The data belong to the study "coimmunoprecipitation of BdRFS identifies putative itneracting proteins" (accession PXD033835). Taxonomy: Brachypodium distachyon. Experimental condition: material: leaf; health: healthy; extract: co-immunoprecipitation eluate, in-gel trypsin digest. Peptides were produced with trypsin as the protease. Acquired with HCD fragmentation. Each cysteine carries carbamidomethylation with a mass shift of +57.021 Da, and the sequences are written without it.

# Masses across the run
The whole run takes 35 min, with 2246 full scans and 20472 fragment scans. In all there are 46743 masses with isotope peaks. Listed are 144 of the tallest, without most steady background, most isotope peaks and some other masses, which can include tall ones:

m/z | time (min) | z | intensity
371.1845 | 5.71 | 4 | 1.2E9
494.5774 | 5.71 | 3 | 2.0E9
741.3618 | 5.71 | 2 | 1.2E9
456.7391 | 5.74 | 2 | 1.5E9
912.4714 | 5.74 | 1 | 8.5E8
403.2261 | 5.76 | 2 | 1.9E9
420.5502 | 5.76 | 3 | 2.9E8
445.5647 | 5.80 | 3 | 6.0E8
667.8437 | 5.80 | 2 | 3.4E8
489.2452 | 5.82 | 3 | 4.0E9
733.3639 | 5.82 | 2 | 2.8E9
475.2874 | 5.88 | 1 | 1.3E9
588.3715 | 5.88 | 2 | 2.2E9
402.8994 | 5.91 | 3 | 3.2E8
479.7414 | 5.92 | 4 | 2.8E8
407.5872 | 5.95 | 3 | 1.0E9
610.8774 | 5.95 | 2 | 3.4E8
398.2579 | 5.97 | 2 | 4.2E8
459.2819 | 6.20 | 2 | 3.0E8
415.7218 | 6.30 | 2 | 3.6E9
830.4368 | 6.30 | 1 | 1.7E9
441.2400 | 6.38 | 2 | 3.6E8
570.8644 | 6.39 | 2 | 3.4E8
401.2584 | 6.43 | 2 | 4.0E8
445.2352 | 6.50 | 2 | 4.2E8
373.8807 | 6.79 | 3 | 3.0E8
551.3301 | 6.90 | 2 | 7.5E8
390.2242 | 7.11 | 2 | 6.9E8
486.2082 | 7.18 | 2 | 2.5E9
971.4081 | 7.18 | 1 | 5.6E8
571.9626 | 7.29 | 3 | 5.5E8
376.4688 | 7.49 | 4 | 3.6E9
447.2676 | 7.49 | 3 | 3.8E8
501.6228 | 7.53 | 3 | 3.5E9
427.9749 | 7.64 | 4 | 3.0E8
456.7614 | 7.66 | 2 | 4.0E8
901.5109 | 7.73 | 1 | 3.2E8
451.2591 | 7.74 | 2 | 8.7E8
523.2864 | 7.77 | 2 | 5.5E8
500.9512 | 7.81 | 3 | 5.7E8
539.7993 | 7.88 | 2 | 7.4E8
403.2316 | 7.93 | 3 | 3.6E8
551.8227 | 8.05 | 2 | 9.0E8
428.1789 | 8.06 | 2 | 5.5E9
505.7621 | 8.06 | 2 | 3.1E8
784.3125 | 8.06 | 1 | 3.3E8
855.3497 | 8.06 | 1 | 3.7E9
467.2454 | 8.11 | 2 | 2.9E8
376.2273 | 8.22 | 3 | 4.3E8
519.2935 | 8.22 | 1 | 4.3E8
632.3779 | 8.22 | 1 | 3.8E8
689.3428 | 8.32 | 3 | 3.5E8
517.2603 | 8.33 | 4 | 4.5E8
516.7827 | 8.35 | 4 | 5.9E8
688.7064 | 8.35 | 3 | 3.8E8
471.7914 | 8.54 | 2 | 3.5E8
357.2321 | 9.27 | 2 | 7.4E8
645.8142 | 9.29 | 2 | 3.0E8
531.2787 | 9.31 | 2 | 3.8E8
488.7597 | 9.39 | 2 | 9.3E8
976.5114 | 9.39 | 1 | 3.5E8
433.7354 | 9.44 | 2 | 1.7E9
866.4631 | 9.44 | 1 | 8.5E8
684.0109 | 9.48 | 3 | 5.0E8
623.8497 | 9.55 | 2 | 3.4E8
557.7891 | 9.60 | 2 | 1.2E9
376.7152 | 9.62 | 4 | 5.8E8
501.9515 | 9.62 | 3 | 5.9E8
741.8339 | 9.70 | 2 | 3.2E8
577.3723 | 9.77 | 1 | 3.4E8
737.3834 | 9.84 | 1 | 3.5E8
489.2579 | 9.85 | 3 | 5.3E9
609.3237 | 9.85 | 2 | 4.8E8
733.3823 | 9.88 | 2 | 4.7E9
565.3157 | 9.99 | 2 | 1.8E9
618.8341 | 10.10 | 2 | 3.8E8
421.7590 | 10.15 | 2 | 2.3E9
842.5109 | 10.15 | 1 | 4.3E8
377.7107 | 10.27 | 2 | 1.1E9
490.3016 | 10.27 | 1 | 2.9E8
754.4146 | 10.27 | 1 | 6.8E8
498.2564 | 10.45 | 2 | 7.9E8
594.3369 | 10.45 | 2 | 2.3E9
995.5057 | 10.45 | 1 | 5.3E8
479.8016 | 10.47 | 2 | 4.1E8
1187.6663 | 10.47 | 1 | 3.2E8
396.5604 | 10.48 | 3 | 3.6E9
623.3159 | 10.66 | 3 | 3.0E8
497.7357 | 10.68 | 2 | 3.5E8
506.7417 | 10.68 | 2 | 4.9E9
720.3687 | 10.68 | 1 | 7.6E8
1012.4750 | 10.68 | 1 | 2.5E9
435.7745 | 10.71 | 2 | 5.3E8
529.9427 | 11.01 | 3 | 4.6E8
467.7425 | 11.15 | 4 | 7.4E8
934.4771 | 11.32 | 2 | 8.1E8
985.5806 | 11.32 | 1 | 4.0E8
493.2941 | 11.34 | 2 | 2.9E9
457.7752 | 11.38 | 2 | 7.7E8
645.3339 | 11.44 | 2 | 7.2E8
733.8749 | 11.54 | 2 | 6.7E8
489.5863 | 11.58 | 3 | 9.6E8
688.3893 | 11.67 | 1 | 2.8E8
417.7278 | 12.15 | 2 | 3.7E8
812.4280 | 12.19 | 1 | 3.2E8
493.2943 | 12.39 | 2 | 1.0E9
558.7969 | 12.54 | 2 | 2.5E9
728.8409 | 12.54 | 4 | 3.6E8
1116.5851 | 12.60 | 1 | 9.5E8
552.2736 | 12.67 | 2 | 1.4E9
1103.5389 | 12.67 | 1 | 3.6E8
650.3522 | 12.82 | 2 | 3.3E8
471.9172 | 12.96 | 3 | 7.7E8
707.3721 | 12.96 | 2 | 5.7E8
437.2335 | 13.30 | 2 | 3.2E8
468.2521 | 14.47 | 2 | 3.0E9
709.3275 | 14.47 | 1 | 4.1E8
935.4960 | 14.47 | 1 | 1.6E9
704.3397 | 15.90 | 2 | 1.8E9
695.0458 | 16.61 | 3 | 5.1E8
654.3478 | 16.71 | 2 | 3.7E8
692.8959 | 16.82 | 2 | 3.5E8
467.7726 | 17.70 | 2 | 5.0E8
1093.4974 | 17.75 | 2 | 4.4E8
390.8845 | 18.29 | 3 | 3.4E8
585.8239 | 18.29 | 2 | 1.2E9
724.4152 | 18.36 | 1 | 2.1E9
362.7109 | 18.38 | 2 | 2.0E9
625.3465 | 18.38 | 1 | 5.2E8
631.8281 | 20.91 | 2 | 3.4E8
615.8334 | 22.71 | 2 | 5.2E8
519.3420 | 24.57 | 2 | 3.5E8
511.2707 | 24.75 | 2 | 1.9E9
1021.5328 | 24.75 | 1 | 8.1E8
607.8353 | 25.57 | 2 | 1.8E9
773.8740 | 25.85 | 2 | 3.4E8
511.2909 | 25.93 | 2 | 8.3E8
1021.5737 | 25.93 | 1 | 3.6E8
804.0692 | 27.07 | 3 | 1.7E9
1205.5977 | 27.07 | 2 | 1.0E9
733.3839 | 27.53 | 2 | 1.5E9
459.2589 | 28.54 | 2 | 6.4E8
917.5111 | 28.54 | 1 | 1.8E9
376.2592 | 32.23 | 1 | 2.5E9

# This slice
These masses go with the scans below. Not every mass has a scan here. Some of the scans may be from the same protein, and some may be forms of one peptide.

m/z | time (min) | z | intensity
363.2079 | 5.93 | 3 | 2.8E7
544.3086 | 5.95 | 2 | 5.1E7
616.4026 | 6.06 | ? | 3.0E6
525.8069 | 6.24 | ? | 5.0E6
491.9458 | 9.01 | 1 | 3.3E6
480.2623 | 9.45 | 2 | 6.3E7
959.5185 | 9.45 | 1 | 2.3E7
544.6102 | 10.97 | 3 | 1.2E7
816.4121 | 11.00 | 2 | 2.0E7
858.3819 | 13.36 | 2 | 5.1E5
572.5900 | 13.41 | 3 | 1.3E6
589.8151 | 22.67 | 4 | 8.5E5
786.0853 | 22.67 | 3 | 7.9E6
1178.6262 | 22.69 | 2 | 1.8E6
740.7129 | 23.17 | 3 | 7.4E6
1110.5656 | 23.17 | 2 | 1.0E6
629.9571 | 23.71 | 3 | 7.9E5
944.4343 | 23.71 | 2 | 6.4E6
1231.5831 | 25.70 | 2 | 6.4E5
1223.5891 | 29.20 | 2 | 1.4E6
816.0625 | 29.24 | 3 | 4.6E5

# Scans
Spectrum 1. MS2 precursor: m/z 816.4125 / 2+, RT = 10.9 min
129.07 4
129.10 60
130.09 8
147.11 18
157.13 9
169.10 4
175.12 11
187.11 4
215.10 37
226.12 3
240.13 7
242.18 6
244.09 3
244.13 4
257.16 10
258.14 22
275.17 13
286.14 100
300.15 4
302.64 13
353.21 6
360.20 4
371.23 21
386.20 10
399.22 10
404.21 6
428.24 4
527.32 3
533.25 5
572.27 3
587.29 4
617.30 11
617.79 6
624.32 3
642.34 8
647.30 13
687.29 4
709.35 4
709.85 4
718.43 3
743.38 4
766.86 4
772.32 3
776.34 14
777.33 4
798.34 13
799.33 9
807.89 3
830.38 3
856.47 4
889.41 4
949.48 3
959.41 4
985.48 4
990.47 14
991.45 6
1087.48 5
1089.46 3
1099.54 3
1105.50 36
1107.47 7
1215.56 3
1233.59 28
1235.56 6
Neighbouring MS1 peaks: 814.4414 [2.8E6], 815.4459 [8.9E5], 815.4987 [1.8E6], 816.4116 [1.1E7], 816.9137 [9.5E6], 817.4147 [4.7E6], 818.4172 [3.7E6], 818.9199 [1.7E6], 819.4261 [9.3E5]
Leading candidate: VDAIKDTLENEEQK, secure, 99%
From: RuBisCO large subunit-binding protein subunit beta, chloroplastic (LOC100837414, I1H1D0)
Ion assignments:
129.10 → y1-H2O
130.09 → y1-NH3
147.11 → y1
187.11 → a2
215.10 → b2
242.18 → IK internal
244.09 → EN internal
244.13 → KD internal
258.14 → a3
275.17 → y2
286.14 → b3
300.15 → DAI internal
371.23 → a4
386.20 → y3-H2O
399.22 → b4
404.21 → y3
527.32 → b5
533.25 → y4
617.30 → y10(2+)
624.32 → b6-H2O
642.34 → b6
647.30 → y5
709.35 → y12(2+)
709.85 → y12(2+)+i
743.38 → b7
766.86 → y13(2+)
776.34 → y6
807.89 → precursor-NH3(2+)
856.47 → b8
889.41 → y7
990.47 → y8
1087.48 → y9-H2O
1099.54 → b10
1105.50 → y9
1215.56 → y10-H2O
1233.59 → y10

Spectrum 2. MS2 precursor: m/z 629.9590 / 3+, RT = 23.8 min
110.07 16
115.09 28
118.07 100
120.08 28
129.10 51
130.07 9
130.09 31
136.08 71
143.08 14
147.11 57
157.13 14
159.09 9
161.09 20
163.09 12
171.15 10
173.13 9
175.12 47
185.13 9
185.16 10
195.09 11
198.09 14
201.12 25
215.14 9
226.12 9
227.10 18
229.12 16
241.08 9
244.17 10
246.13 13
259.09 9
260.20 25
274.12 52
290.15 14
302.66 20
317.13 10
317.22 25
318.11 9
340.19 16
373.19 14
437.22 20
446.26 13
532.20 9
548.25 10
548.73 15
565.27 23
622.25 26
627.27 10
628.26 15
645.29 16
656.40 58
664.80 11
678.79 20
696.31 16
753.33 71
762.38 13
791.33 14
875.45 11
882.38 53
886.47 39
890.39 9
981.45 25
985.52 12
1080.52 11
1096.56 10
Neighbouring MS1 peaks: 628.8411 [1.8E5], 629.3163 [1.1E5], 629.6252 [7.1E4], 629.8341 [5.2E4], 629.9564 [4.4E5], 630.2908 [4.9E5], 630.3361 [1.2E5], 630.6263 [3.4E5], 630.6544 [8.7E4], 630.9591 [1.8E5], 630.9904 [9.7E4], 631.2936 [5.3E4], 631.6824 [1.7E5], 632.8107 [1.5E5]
Leading candidate: SSENNLYVVEGMQFDR, secure, 99%
From: RuBisCO large subunit-binding protein subunit beta, chloroplastic (LOC100837414, I1H1D0)
Ion assignments:
120.08 → immonium F
136.08 → immonium Y
175.12 → y1
290.15 → y2
317.13 → GMQ internal
318.11 → EGM internal
437.22 → y3
532.20 → b5
548.25 → y4-NH3
565.27 → y4
627.27 → b6-H2O
628.26 → b6-NH3
645.29 → b6
696.31 → y5
753.33 → y6
791.33 → b7-NH3
882.38 → y7
890.39 → b8-NH3
981.45 → y8
1080.52 → y9

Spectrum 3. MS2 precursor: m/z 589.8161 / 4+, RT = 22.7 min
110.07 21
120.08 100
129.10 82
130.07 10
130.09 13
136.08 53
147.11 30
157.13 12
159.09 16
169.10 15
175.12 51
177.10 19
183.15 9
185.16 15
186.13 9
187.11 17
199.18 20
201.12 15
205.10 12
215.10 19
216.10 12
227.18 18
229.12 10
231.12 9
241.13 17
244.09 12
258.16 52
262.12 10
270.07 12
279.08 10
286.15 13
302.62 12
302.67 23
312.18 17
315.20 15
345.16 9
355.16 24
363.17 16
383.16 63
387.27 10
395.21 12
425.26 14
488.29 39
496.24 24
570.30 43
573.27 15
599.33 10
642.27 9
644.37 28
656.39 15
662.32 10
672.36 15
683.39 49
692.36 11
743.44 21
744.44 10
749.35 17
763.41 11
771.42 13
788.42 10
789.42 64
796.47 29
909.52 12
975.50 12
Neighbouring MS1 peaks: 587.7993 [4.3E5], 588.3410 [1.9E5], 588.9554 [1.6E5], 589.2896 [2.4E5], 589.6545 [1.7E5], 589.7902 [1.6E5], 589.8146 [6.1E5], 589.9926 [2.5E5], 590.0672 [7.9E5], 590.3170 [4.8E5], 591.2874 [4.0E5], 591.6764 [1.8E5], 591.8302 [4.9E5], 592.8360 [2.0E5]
Leading candidate: VDAIKDTLENEEQKVGAEIVR, probable, 90%
From: RuBisCO large subunit-binding protein subunit beta, chloroplastic (LOC100837414, I1H1D0)
Ion assignments:
175.12 → y1
187.11 → a2
215.10 → b2
387.27 → y3
644.37 → y6
743.44 → y7

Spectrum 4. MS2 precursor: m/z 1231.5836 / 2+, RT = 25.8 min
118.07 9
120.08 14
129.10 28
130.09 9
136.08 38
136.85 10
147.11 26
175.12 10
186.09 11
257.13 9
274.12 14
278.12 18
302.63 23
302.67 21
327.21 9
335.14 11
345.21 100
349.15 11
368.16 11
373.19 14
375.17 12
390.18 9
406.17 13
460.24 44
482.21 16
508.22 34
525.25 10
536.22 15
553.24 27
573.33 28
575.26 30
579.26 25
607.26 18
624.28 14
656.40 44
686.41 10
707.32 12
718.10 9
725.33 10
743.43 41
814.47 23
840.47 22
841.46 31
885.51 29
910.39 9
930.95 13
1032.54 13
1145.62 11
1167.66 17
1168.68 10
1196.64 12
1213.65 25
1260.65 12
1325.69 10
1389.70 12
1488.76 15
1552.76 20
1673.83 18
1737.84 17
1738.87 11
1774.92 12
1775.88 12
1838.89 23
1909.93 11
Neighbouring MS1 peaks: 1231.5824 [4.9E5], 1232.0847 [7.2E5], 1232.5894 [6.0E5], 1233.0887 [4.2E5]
Leading candidate: FGYNAATGQYEDLM[+15.9949]AAGIIDPTK, secure, 99%
From: RuBisCO large subunit-binding protein subunit beta, chloroplastic (LOC100837414, I1H1D0)
Ion assignments:
120.08 → immonium F
129.10 → y1-H2O
130.09 → y1-NH3
136.08 → immonium Y
147.11 → y1
186.09 → NA internal
257.13 → NAA internal
278.12 → YN internal
327.21 → y3-H2O
335.14 → GYN internal
345.21 → y3
349.15 → YNA internal
368.16 → b3
406.17 → GYNA internal
460.24 → y4
482.21 → b4
525.25 → a5
536.22 → b5-NH3
553.24 → b5
573.33 → y5
607.26 → b6-NH3
624.28 → b6
686.41 → y6
707.32 → b7-H2O
725.33 → b7
743.43 → y7
814.47 → y8
885.51 → y9
1032.54 → y10
1145.62 → y11
1260.65 → y12
1389.70 → y13
1488.76 → y14-CH4SO
1552.76 → y14
1673.83 → y16-CH4SO
1737.84 → y16
1838.89 → y17
1909.93 → y18

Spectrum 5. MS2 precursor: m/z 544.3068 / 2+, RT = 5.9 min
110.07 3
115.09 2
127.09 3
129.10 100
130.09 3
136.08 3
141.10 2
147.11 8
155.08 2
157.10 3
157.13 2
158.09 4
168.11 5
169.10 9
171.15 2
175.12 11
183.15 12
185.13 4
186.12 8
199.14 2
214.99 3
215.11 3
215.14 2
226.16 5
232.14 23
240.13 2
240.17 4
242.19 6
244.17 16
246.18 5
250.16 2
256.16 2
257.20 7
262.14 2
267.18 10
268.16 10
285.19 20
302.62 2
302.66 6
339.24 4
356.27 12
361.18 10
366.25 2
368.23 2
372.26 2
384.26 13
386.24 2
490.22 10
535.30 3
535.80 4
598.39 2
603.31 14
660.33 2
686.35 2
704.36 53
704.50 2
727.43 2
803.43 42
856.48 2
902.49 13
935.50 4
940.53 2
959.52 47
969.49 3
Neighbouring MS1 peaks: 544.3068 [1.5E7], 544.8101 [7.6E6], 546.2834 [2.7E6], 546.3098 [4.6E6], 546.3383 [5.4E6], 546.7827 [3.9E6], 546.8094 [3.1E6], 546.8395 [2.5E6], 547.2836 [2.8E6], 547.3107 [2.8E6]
Leading candidate: KGVVTLEEGR, probable, 90%
From: RuBisCO large subunit-binding protein subunit beta, chloroplastic (LOC100837414, I1H1D0)
Ion assignments:
129.10 → GV-CO internal
157.10 → GV internal
158.09 → y1-NH3
168.11 → b2-H2O
169.10 → b2-NH3
171.15 → VV-CO internal
175.12 → y1
186.12 → b2
199.14 → VV internal
215.11 → y2-NH3
215.14 → TL internal
232.14 → y2
256.16 → GVV internal
257.20 → a3
267.18 → b3-H2O
268.16 → b3-NH3
285.19 → b3
356.27 → a4
361.18 → y3
366.25 → b4-H2O
384.26 → b4
490.22 → y4
535.30 → precursor-H2O(2+)
535.80 → precursor-NH3(2+)
598.39 → b6
603.31 → y5
686.35 → y6-H2O
704.36 → y6
727.43 → b7
803.43 → y7
856.48 → b8
902.49 → y8
959.52 → y9

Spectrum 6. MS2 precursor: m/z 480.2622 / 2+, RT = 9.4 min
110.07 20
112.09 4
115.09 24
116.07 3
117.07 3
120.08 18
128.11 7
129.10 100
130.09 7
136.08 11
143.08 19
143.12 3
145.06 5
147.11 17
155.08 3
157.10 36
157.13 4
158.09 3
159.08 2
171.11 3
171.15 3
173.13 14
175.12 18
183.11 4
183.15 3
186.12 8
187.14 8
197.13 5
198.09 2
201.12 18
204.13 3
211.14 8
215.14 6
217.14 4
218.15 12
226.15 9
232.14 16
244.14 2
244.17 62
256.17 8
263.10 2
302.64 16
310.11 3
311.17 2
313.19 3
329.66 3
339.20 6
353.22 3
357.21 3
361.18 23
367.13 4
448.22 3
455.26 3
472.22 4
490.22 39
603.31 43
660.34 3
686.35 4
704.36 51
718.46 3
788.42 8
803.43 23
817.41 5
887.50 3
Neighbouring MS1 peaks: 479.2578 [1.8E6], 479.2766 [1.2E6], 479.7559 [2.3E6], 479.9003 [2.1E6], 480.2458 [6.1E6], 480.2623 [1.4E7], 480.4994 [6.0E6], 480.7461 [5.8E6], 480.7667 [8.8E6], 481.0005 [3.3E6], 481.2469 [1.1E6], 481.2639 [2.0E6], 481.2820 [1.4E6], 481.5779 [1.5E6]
Relative to scan 5, the neutral mass is about 128.09 Da lighter. Shared peaks include scan 5's y1, y2, y3, y4, y5, y6 and y7. Shifted by that mass: that scan's b3 to 157.10 (b2 here), b4 to 256.17 (b3 here).
Leading candidate: GVVTLEEGR, secure, 99%
From: RuBisCO large subunit-binding protein subunit beta, chloroplastic (LOC100837414, I1H1D0)
Ion assignments:
112.09 → immonium R-NH3
129.10 → a2
157.10 → b2
158.09 → y1-NH3
173.13 → VT-CO internal
175.12 → y1
183.11 → VT-H2O internal
187.14 → TL-CO internal
197.13 → TL-H2O internal
201.12 → VT internal
215.14 → TL internal
232.14 → y2
256.17 → b3
339.20 → b4-H2O
357.21 → b4
361.18 → y3
472.22 → y4-H2O
490.22 → y4
603.31 → y5
686.35 → y6-H2O
704.36 → y6
803.43 → y7

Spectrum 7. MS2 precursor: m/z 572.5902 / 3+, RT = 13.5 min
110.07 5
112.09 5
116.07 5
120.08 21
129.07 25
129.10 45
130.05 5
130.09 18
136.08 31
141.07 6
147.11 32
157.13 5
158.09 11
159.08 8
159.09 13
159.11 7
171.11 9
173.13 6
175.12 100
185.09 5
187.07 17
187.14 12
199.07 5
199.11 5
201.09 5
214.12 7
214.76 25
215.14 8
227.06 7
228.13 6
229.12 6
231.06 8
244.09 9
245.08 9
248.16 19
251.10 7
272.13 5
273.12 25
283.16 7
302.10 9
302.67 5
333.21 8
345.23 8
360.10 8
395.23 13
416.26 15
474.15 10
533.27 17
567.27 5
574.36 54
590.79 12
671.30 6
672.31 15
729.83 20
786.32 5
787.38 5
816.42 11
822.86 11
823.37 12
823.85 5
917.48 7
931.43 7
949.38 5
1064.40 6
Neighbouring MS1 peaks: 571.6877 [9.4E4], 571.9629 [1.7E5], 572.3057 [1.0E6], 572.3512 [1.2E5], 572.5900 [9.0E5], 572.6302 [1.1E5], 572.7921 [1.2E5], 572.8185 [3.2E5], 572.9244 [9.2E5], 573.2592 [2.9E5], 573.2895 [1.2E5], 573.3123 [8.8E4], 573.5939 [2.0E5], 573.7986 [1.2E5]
Leading candidate: AGEDYDGGRDLGDFTK, secure, 99%
From: protein disulfide-isomerase (LOC100827673, I1HF62)
Ion assignments:
112.09 → immonium R-NH3
116.07 → y2-NH3(2+)
120.08 → immonium F
129.07 → b2
129.10 → y1-H2O
130.09 → y1-NH3
136.08 → immonium Y
147.11 → y1
248.16 → y2
302.10 → GED internal
395.23 → y3
533.27 → y10(2+)
590.79 → y11(2+)
672.31 → y12(2+)
729.83 → y13(2+)
822.86 → y15(2+)

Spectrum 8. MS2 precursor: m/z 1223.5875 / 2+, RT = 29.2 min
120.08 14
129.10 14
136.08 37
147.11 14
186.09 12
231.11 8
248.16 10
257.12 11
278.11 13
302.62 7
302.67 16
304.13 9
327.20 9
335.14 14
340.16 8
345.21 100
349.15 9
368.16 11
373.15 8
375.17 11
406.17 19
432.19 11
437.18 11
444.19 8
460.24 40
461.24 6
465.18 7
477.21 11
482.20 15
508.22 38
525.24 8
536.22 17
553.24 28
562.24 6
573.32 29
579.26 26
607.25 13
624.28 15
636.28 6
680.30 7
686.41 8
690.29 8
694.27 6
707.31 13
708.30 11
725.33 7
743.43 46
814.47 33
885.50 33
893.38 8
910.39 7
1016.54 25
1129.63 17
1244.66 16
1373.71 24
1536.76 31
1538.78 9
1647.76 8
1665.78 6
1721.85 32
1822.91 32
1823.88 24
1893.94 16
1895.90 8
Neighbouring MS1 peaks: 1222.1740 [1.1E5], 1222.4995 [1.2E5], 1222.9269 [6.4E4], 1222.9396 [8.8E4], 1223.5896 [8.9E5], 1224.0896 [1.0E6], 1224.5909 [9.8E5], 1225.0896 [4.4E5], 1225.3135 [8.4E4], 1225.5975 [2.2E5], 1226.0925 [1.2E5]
Against scan 4, the neutral mass is about 15.99 Da lighter. The peaks in common include scan 4's y1, y3, y4, y5, y6, y7, y8 and y9. Moved by the same mass: that scan's y10 to 1016.54, y11 to 1129.63, y12 to 1244.66, y13 to 1373.71, y14 to 1536.76.
Leading candidate: FGYNAATGQYEDLMAAGIIDPTK, secure, 99%
From: RuBisCO large subunit-binding protein subunit beta, chloroplastic (LOC100837414, I1H1D0)
Ion assignments:
120.08 → immonium F
129.10 → y1-H2O
136.08 → immonium Y
147.11 → y1
186.09 → NA internal
248.16 → y2
257.12 → NAA internal
278.11 → YN internal
327.20 → y3-H2O
335.14 → GYN internal
340.16 → a3
345.21 → y3
349.15 → YNA internal
368.16 → b3
406.17 → GYNA internal
460.24 → y4
465.18 → b4-NH3
482.20 → b4
525.24 → a5
536.22 → b5-NH3
553.24 → b5
573.32 → y5
607.25 → b6-NH3
624.28 → b6
686.41 → y6
707.31 → b7-H2O
708.30 → b7-NH3
725.33 → b7
743.43 → y7
814.47 → y8
885.50 → y9
893.38 → b9-NH3
1016.54 → y10
1129.63 → y11
1244.66 → y12
1373.71 → y13
1536.76 → y14
1721.85 → y16
1893.94 → y18

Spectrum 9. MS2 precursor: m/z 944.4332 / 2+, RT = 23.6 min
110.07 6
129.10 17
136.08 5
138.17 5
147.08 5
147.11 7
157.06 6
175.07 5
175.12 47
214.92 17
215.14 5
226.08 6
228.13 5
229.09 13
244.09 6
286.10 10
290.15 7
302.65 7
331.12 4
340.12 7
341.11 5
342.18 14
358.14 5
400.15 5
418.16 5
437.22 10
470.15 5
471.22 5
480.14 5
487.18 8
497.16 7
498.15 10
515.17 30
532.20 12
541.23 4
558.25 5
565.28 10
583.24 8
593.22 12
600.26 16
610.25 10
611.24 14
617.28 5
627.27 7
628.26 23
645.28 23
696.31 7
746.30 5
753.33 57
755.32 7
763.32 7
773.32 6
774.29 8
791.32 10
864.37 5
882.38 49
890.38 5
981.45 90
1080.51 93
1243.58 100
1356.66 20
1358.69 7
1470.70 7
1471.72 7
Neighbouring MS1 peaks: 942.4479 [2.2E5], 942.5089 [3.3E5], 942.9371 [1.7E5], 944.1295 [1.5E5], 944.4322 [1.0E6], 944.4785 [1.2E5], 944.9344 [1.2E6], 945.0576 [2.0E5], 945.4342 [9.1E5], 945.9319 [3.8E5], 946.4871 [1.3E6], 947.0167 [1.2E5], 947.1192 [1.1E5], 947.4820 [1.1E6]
The same neutral mass as scan 2, at another charge and at about the same time. Recurring here: that scan's y1, y2, y3, y5, y6, y7, y8 and y9.
Leading candidate: SSENNLYVVEGMQFDR, secure, 99%
From: RuBisCO large subunit-binding protein subunit beta, chloroplastic (LOC100837414, I1H1D0)
Ion assignments:
136.08 → immonium Y
147.08 → a2
157.06 → b2-H2O
175.07 → b2
175.12 → y1
226.08 → EN-H2O internal
228.13 → NL internal
229.09 → NN internal
244.09 → EN internal
286.10 → b3-H2O
290.15 → y2
331.12 → SEN internal
340.12 → ENN-H2O internal
342.18 → NNL internal
358.14 → ENN internal
400.15 → b4-H2O
418.16 → b4
437.22 → y3
471.22 → ENNL internal
515.17 → b5-NH3
532.20 → b5
627.27 → b6-H2O
628.26 → b6-NH3
645.28 → b6
696.31 → y5
753.33 → y6
791.32 → b7-NH3
864.37 → y7-H2O
882.38 → y7
890.38 → b8-NH3
981.45 → y8
1080.51 → y9
1243.58 → y10
1356.66 → y11
1470.70 → y12

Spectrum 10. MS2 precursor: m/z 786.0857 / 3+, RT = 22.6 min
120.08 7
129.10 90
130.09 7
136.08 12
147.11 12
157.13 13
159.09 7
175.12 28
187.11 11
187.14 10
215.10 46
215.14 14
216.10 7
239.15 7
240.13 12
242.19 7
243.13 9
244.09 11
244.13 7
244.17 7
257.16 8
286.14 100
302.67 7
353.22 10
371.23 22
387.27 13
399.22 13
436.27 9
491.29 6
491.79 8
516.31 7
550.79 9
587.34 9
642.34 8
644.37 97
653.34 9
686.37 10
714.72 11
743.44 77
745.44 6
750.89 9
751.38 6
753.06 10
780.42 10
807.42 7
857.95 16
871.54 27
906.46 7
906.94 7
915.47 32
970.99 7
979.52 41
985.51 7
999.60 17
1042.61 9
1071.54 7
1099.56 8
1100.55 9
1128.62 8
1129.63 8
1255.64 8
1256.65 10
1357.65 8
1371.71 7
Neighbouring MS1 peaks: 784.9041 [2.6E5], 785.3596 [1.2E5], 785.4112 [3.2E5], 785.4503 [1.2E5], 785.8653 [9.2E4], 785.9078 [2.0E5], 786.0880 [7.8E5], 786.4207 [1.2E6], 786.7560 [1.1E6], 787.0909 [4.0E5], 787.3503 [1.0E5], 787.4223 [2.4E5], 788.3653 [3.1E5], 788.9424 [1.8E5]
The same neutral mass as scan 3, at another charge and at about the same time. The peaks in common include that scan's b2, y1, y3, y6 and y7.
Leading candidate: VDAIKDTLENEEQKVGAEIVR, secure, 99%
From: RuBisCO large subunit-binding protein subunit beta, chloroplastic (LOC100837414, I1H1D0)
Ion assignments:
175.12 → y1
187.11 → a2
187.14 → TL-CO internal
215.10 → b2
215.14 → TL internal
216.10 → EN-CO internal
242.19 → IK internal
243.13 → LE internal
244.09 → EN internal
244.13 → KD internal
257.16 → y2-NH3
286.14 → b3
371.23 → a4
387.27 → y3
399.22 → b4
436.27 → y8(2+)
491.29 → y9-H2O(2+)
491.79 → y9-NH3(2+)
516.31 → y4
642.34 → b6
644.37 → y6
686.37 → y12(2+)
714.72 → y19(3+)
743.44 → y7
750.89 → y13(2+)
753.06 → y20(3+)
807.42 → y14(2+)
857.95 → y15(2+)
871.54 → y8
906.46 → y16-H2O(2+)
906.94 → y16-NH3(2+)
915.47 → y16(2+)
979.52 → y17(2+)
999.60 → y9
1099.56 → b10
1357.65 → b12

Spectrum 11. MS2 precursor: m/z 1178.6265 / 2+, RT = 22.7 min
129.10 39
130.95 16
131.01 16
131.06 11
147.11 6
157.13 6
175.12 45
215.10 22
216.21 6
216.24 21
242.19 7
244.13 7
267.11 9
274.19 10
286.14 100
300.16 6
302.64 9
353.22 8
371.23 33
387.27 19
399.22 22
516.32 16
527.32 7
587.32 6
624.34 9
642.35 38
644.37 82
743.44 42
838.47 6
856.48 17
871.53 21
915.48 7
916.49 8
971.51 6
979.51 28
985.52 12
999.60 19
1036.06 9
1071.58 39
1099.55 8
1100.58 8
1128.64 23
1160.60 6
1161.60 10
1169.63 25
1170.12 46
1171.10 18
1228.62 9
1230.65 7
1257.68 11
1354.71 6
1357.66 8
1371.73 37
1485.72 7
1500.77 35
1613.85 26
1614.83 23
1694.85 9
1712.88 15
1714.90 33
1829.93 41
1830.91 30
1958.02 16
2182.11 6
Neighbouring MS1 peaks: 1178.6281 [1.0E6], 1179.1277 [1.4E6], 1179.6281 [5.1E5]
The same neutral mass as scan 3, in a different charge state and at about the same time. Recurring here: that scan's b2, y1, y3, y6 and y7.
Leading candidate: VDAIKDTLENEEQKVGAEIVR, secure, 99%
From: RuBisCO large subunit-binding protein subunit beta, chloroplastic (LOC100837414, I1H1D0)
Ion assignments:
175.12 → y1
215.10 → b2
242.19 → IK internal
244.13 → KD internal
274.19 → y2
286.14 → b3
300.16 → DAI internal
371.23 → a4
387.27 → y3
399.22 → b4
516.32 → y4
527.32 → b5
624.34 → b6-H2O
642.35 → b6
644.37 → y6
743.44 → y7
838.47 → b8-H2O
856.48 → b8
871.53 → y8
915.48 → y16(2+)
979.51 → y17(2+)
985.52 → b9
999.60 → y9
1036.06 → y18(2+)
1071.58 → y19(2+)
1099.55 → b10
1128.64 → y10
1169.63 → precursor-H2O(2+)
1170.12 → precursor-NH3(2+)
1228.62 → b11
1257.68 → y11
1354.71 → y12-NH3
1357.66 → b12
1371.73 → y12
1485.72 → b13
1500.77 → y13
1613.85 → y14
1694.85 → b15-H2O
1712.88 → b15
1714.90 → y15
1829.93 → y16
1958.02 → y17
2182.11 → b20

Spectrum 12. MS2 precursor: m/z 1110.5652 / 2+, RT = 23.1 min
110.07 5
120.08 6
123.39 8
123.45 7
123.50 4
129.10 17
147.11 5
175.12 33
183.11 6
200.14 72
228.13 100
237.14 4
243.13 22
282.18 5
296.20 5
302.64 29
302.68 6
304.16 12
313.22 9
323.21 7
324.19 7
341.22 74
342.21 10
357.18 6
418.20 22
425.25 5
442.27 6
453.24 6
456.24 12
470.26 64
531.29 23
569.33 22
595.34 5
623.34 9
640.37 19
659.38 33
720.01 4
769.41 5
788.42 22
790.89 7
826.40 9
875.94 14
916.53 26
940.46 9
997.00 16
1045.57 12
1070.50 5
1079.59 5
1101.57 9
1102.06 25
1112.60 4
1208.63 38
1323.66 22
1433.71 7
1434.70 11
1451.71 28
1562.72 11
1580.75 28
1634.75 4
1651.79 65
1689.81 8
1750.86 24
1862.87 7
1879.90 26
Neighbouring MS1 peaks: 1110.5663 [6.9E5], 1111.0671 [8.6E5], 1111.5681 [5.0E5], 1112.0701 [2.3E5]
Leading candidate: NLIEVAEQDYEKEKLNER, secure, 99%
From: RuBisCO large subunit-binding protein subunit beta, chloroplastic (LOC100837414, I1H1D0)
Ion assignments:
175.12 → y1
200.14 → a2
228.13 → b2
243.13 → IE internal
304.16 → y2
313.22 → a3
323.21 → b3-H2O
324.19 → b3-NH3
341.22 → b3
357.18 → LNE internal
418.20 → y3
442.27 → a4
453.24 → b4-NH3
470.26 → b4
531.29 → y4
569.33 → b5
623.34 → b6-NH3
640.37 → b6
659.38 → y5
769.41 → b7
788.42 → y6
790.89 → y12(2+)
826.40 → y13(2+)
875.94 → y14(2+)
916.53 → y7
940.46 → y15(2+)
997.00 → y16(2+)
1045.57 → y8
1101.57 → precursor-H2O(2+)
1102.06 → precursor-NH3(2+)
1208.63 → y9
1323.66 → y10
1433.71 → y11-H2O
1434.70 → y11-NH3
1451.71 → y11
1580.75 → y12
1651.79 → y13
1750.86 → y14
1862.87 → y15-NH3
1879.90 → y15

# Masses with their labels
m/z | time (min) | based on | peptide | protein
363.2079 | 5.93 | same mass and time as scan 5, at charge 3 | KGVVTLEEGR | RuBisCO large subunit-binding protein subunit beta, chloroplastic (I1H1D0)
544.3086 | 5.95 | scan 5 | KGVVTLEEGR | RuBisCO large subunit-binding protein subunit beta, chloroplastic (I1H1D0)
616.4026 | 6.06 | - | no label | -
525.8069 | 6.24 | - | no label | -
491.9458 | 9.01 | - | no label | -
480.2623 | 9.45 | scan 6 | GVVTLEEGR | RuBisCO large subunit-binding protein subunit beta, chloroplastic (I1H1D0)
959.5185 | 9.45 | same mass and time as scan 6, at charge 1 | GVVTLEEGR | RuBisCO large subunit-binding protein subunit beta, chloroplastic (I1H1D0)
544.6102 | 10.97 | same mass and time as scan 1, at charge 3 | VDAIKDTLENEEQK | RuBisCO large subunit-binding protein subunit beta, chloroplastic (I1H1D0)
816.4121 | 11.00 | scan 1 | VDAIKDTLENEEQK | RuBisCO large subunit-binding protein subunit beta, chloroplastic (I1H1D0)
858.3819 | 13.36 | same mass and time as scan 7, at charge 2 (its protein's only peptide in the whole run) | AGEDYDGGRDLGDFTK | protein disulfide-isomerase (I1HF62) (rests on one peptide)
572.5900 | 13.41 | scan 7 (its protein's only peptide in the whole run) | AGEDYDGGRDLGDFTK | protein disulfide-isomerase (I1HF62) (rests on one peptide)
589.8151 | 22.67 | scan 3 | VDAIKDTLENEEQKVGAEIVR | RuBisCO large subunit-binding protein subunit beta, chloroplastic (I1H1D0)
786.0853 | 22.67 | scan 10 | VDAIKDTLENEEQKVGAEIVR | RuBisCO large subunit-binding protein subunit beta, chloroplastic (I1H1D0)
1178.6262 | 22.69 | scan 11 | VDAIKDTLENEEQKVGAEIVR | RuBisCO large subunit-binding protein subunit beta, chloroplastic (I1H1D0)
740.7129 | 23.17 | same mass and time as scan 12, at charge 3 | NLIEVAEQDYEKEKLNER | RuBisCO large subunit-binding protein subunit beta, chloroplastic (I1H1D0)
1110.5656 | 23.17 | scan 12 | NLIEVAEQDYEKEKLNER | RuBisCO large subunit-binding protein subunit beta, chloroplastic (I1H1D0)
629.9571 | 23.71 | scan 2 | SSENNLYVVEGMQFDR | RuBisCO large subunit-binding protein subunit beta, chloroplastic (I1H1D0)
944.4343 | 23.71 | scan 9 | SSENNLYVVEGMQFDR | RuBisCO large subunit-binding protein subunit beta, chloroplastic (I1H1D0)
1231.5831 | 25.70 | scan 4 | FGYNAATGQYEDLM[+15.9949]AAGIIDPTK | RuBisCO large subunit-binding protein subunit beta, chloroplastic (I1H1D0)
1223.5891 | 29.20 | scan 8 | FGYNAATGQYEDLMAAGIIDPTK | RuBisCO large subunit-binding protein subunit beta, chloroplastic (I1H1D0)
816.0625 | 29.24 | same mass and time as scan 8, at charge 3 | FGYNAATGQYEDLMAAGIIDPTK | RuBisCO large subunit-binding protein subunit beta, chloroplastic (I1H1D0)

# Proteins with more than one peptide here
- Scans 1, 2, 3, 4, 5, 6, 8, 9, 10, 11 and 12: 7 peptides of RuBisCO large subunit-binding protein subunit beta, chloroplastic (LOC100837414, I1H1D0). These scans cover residues 225-250, 404-421, 479-499 and 532-554 of its 599 residues.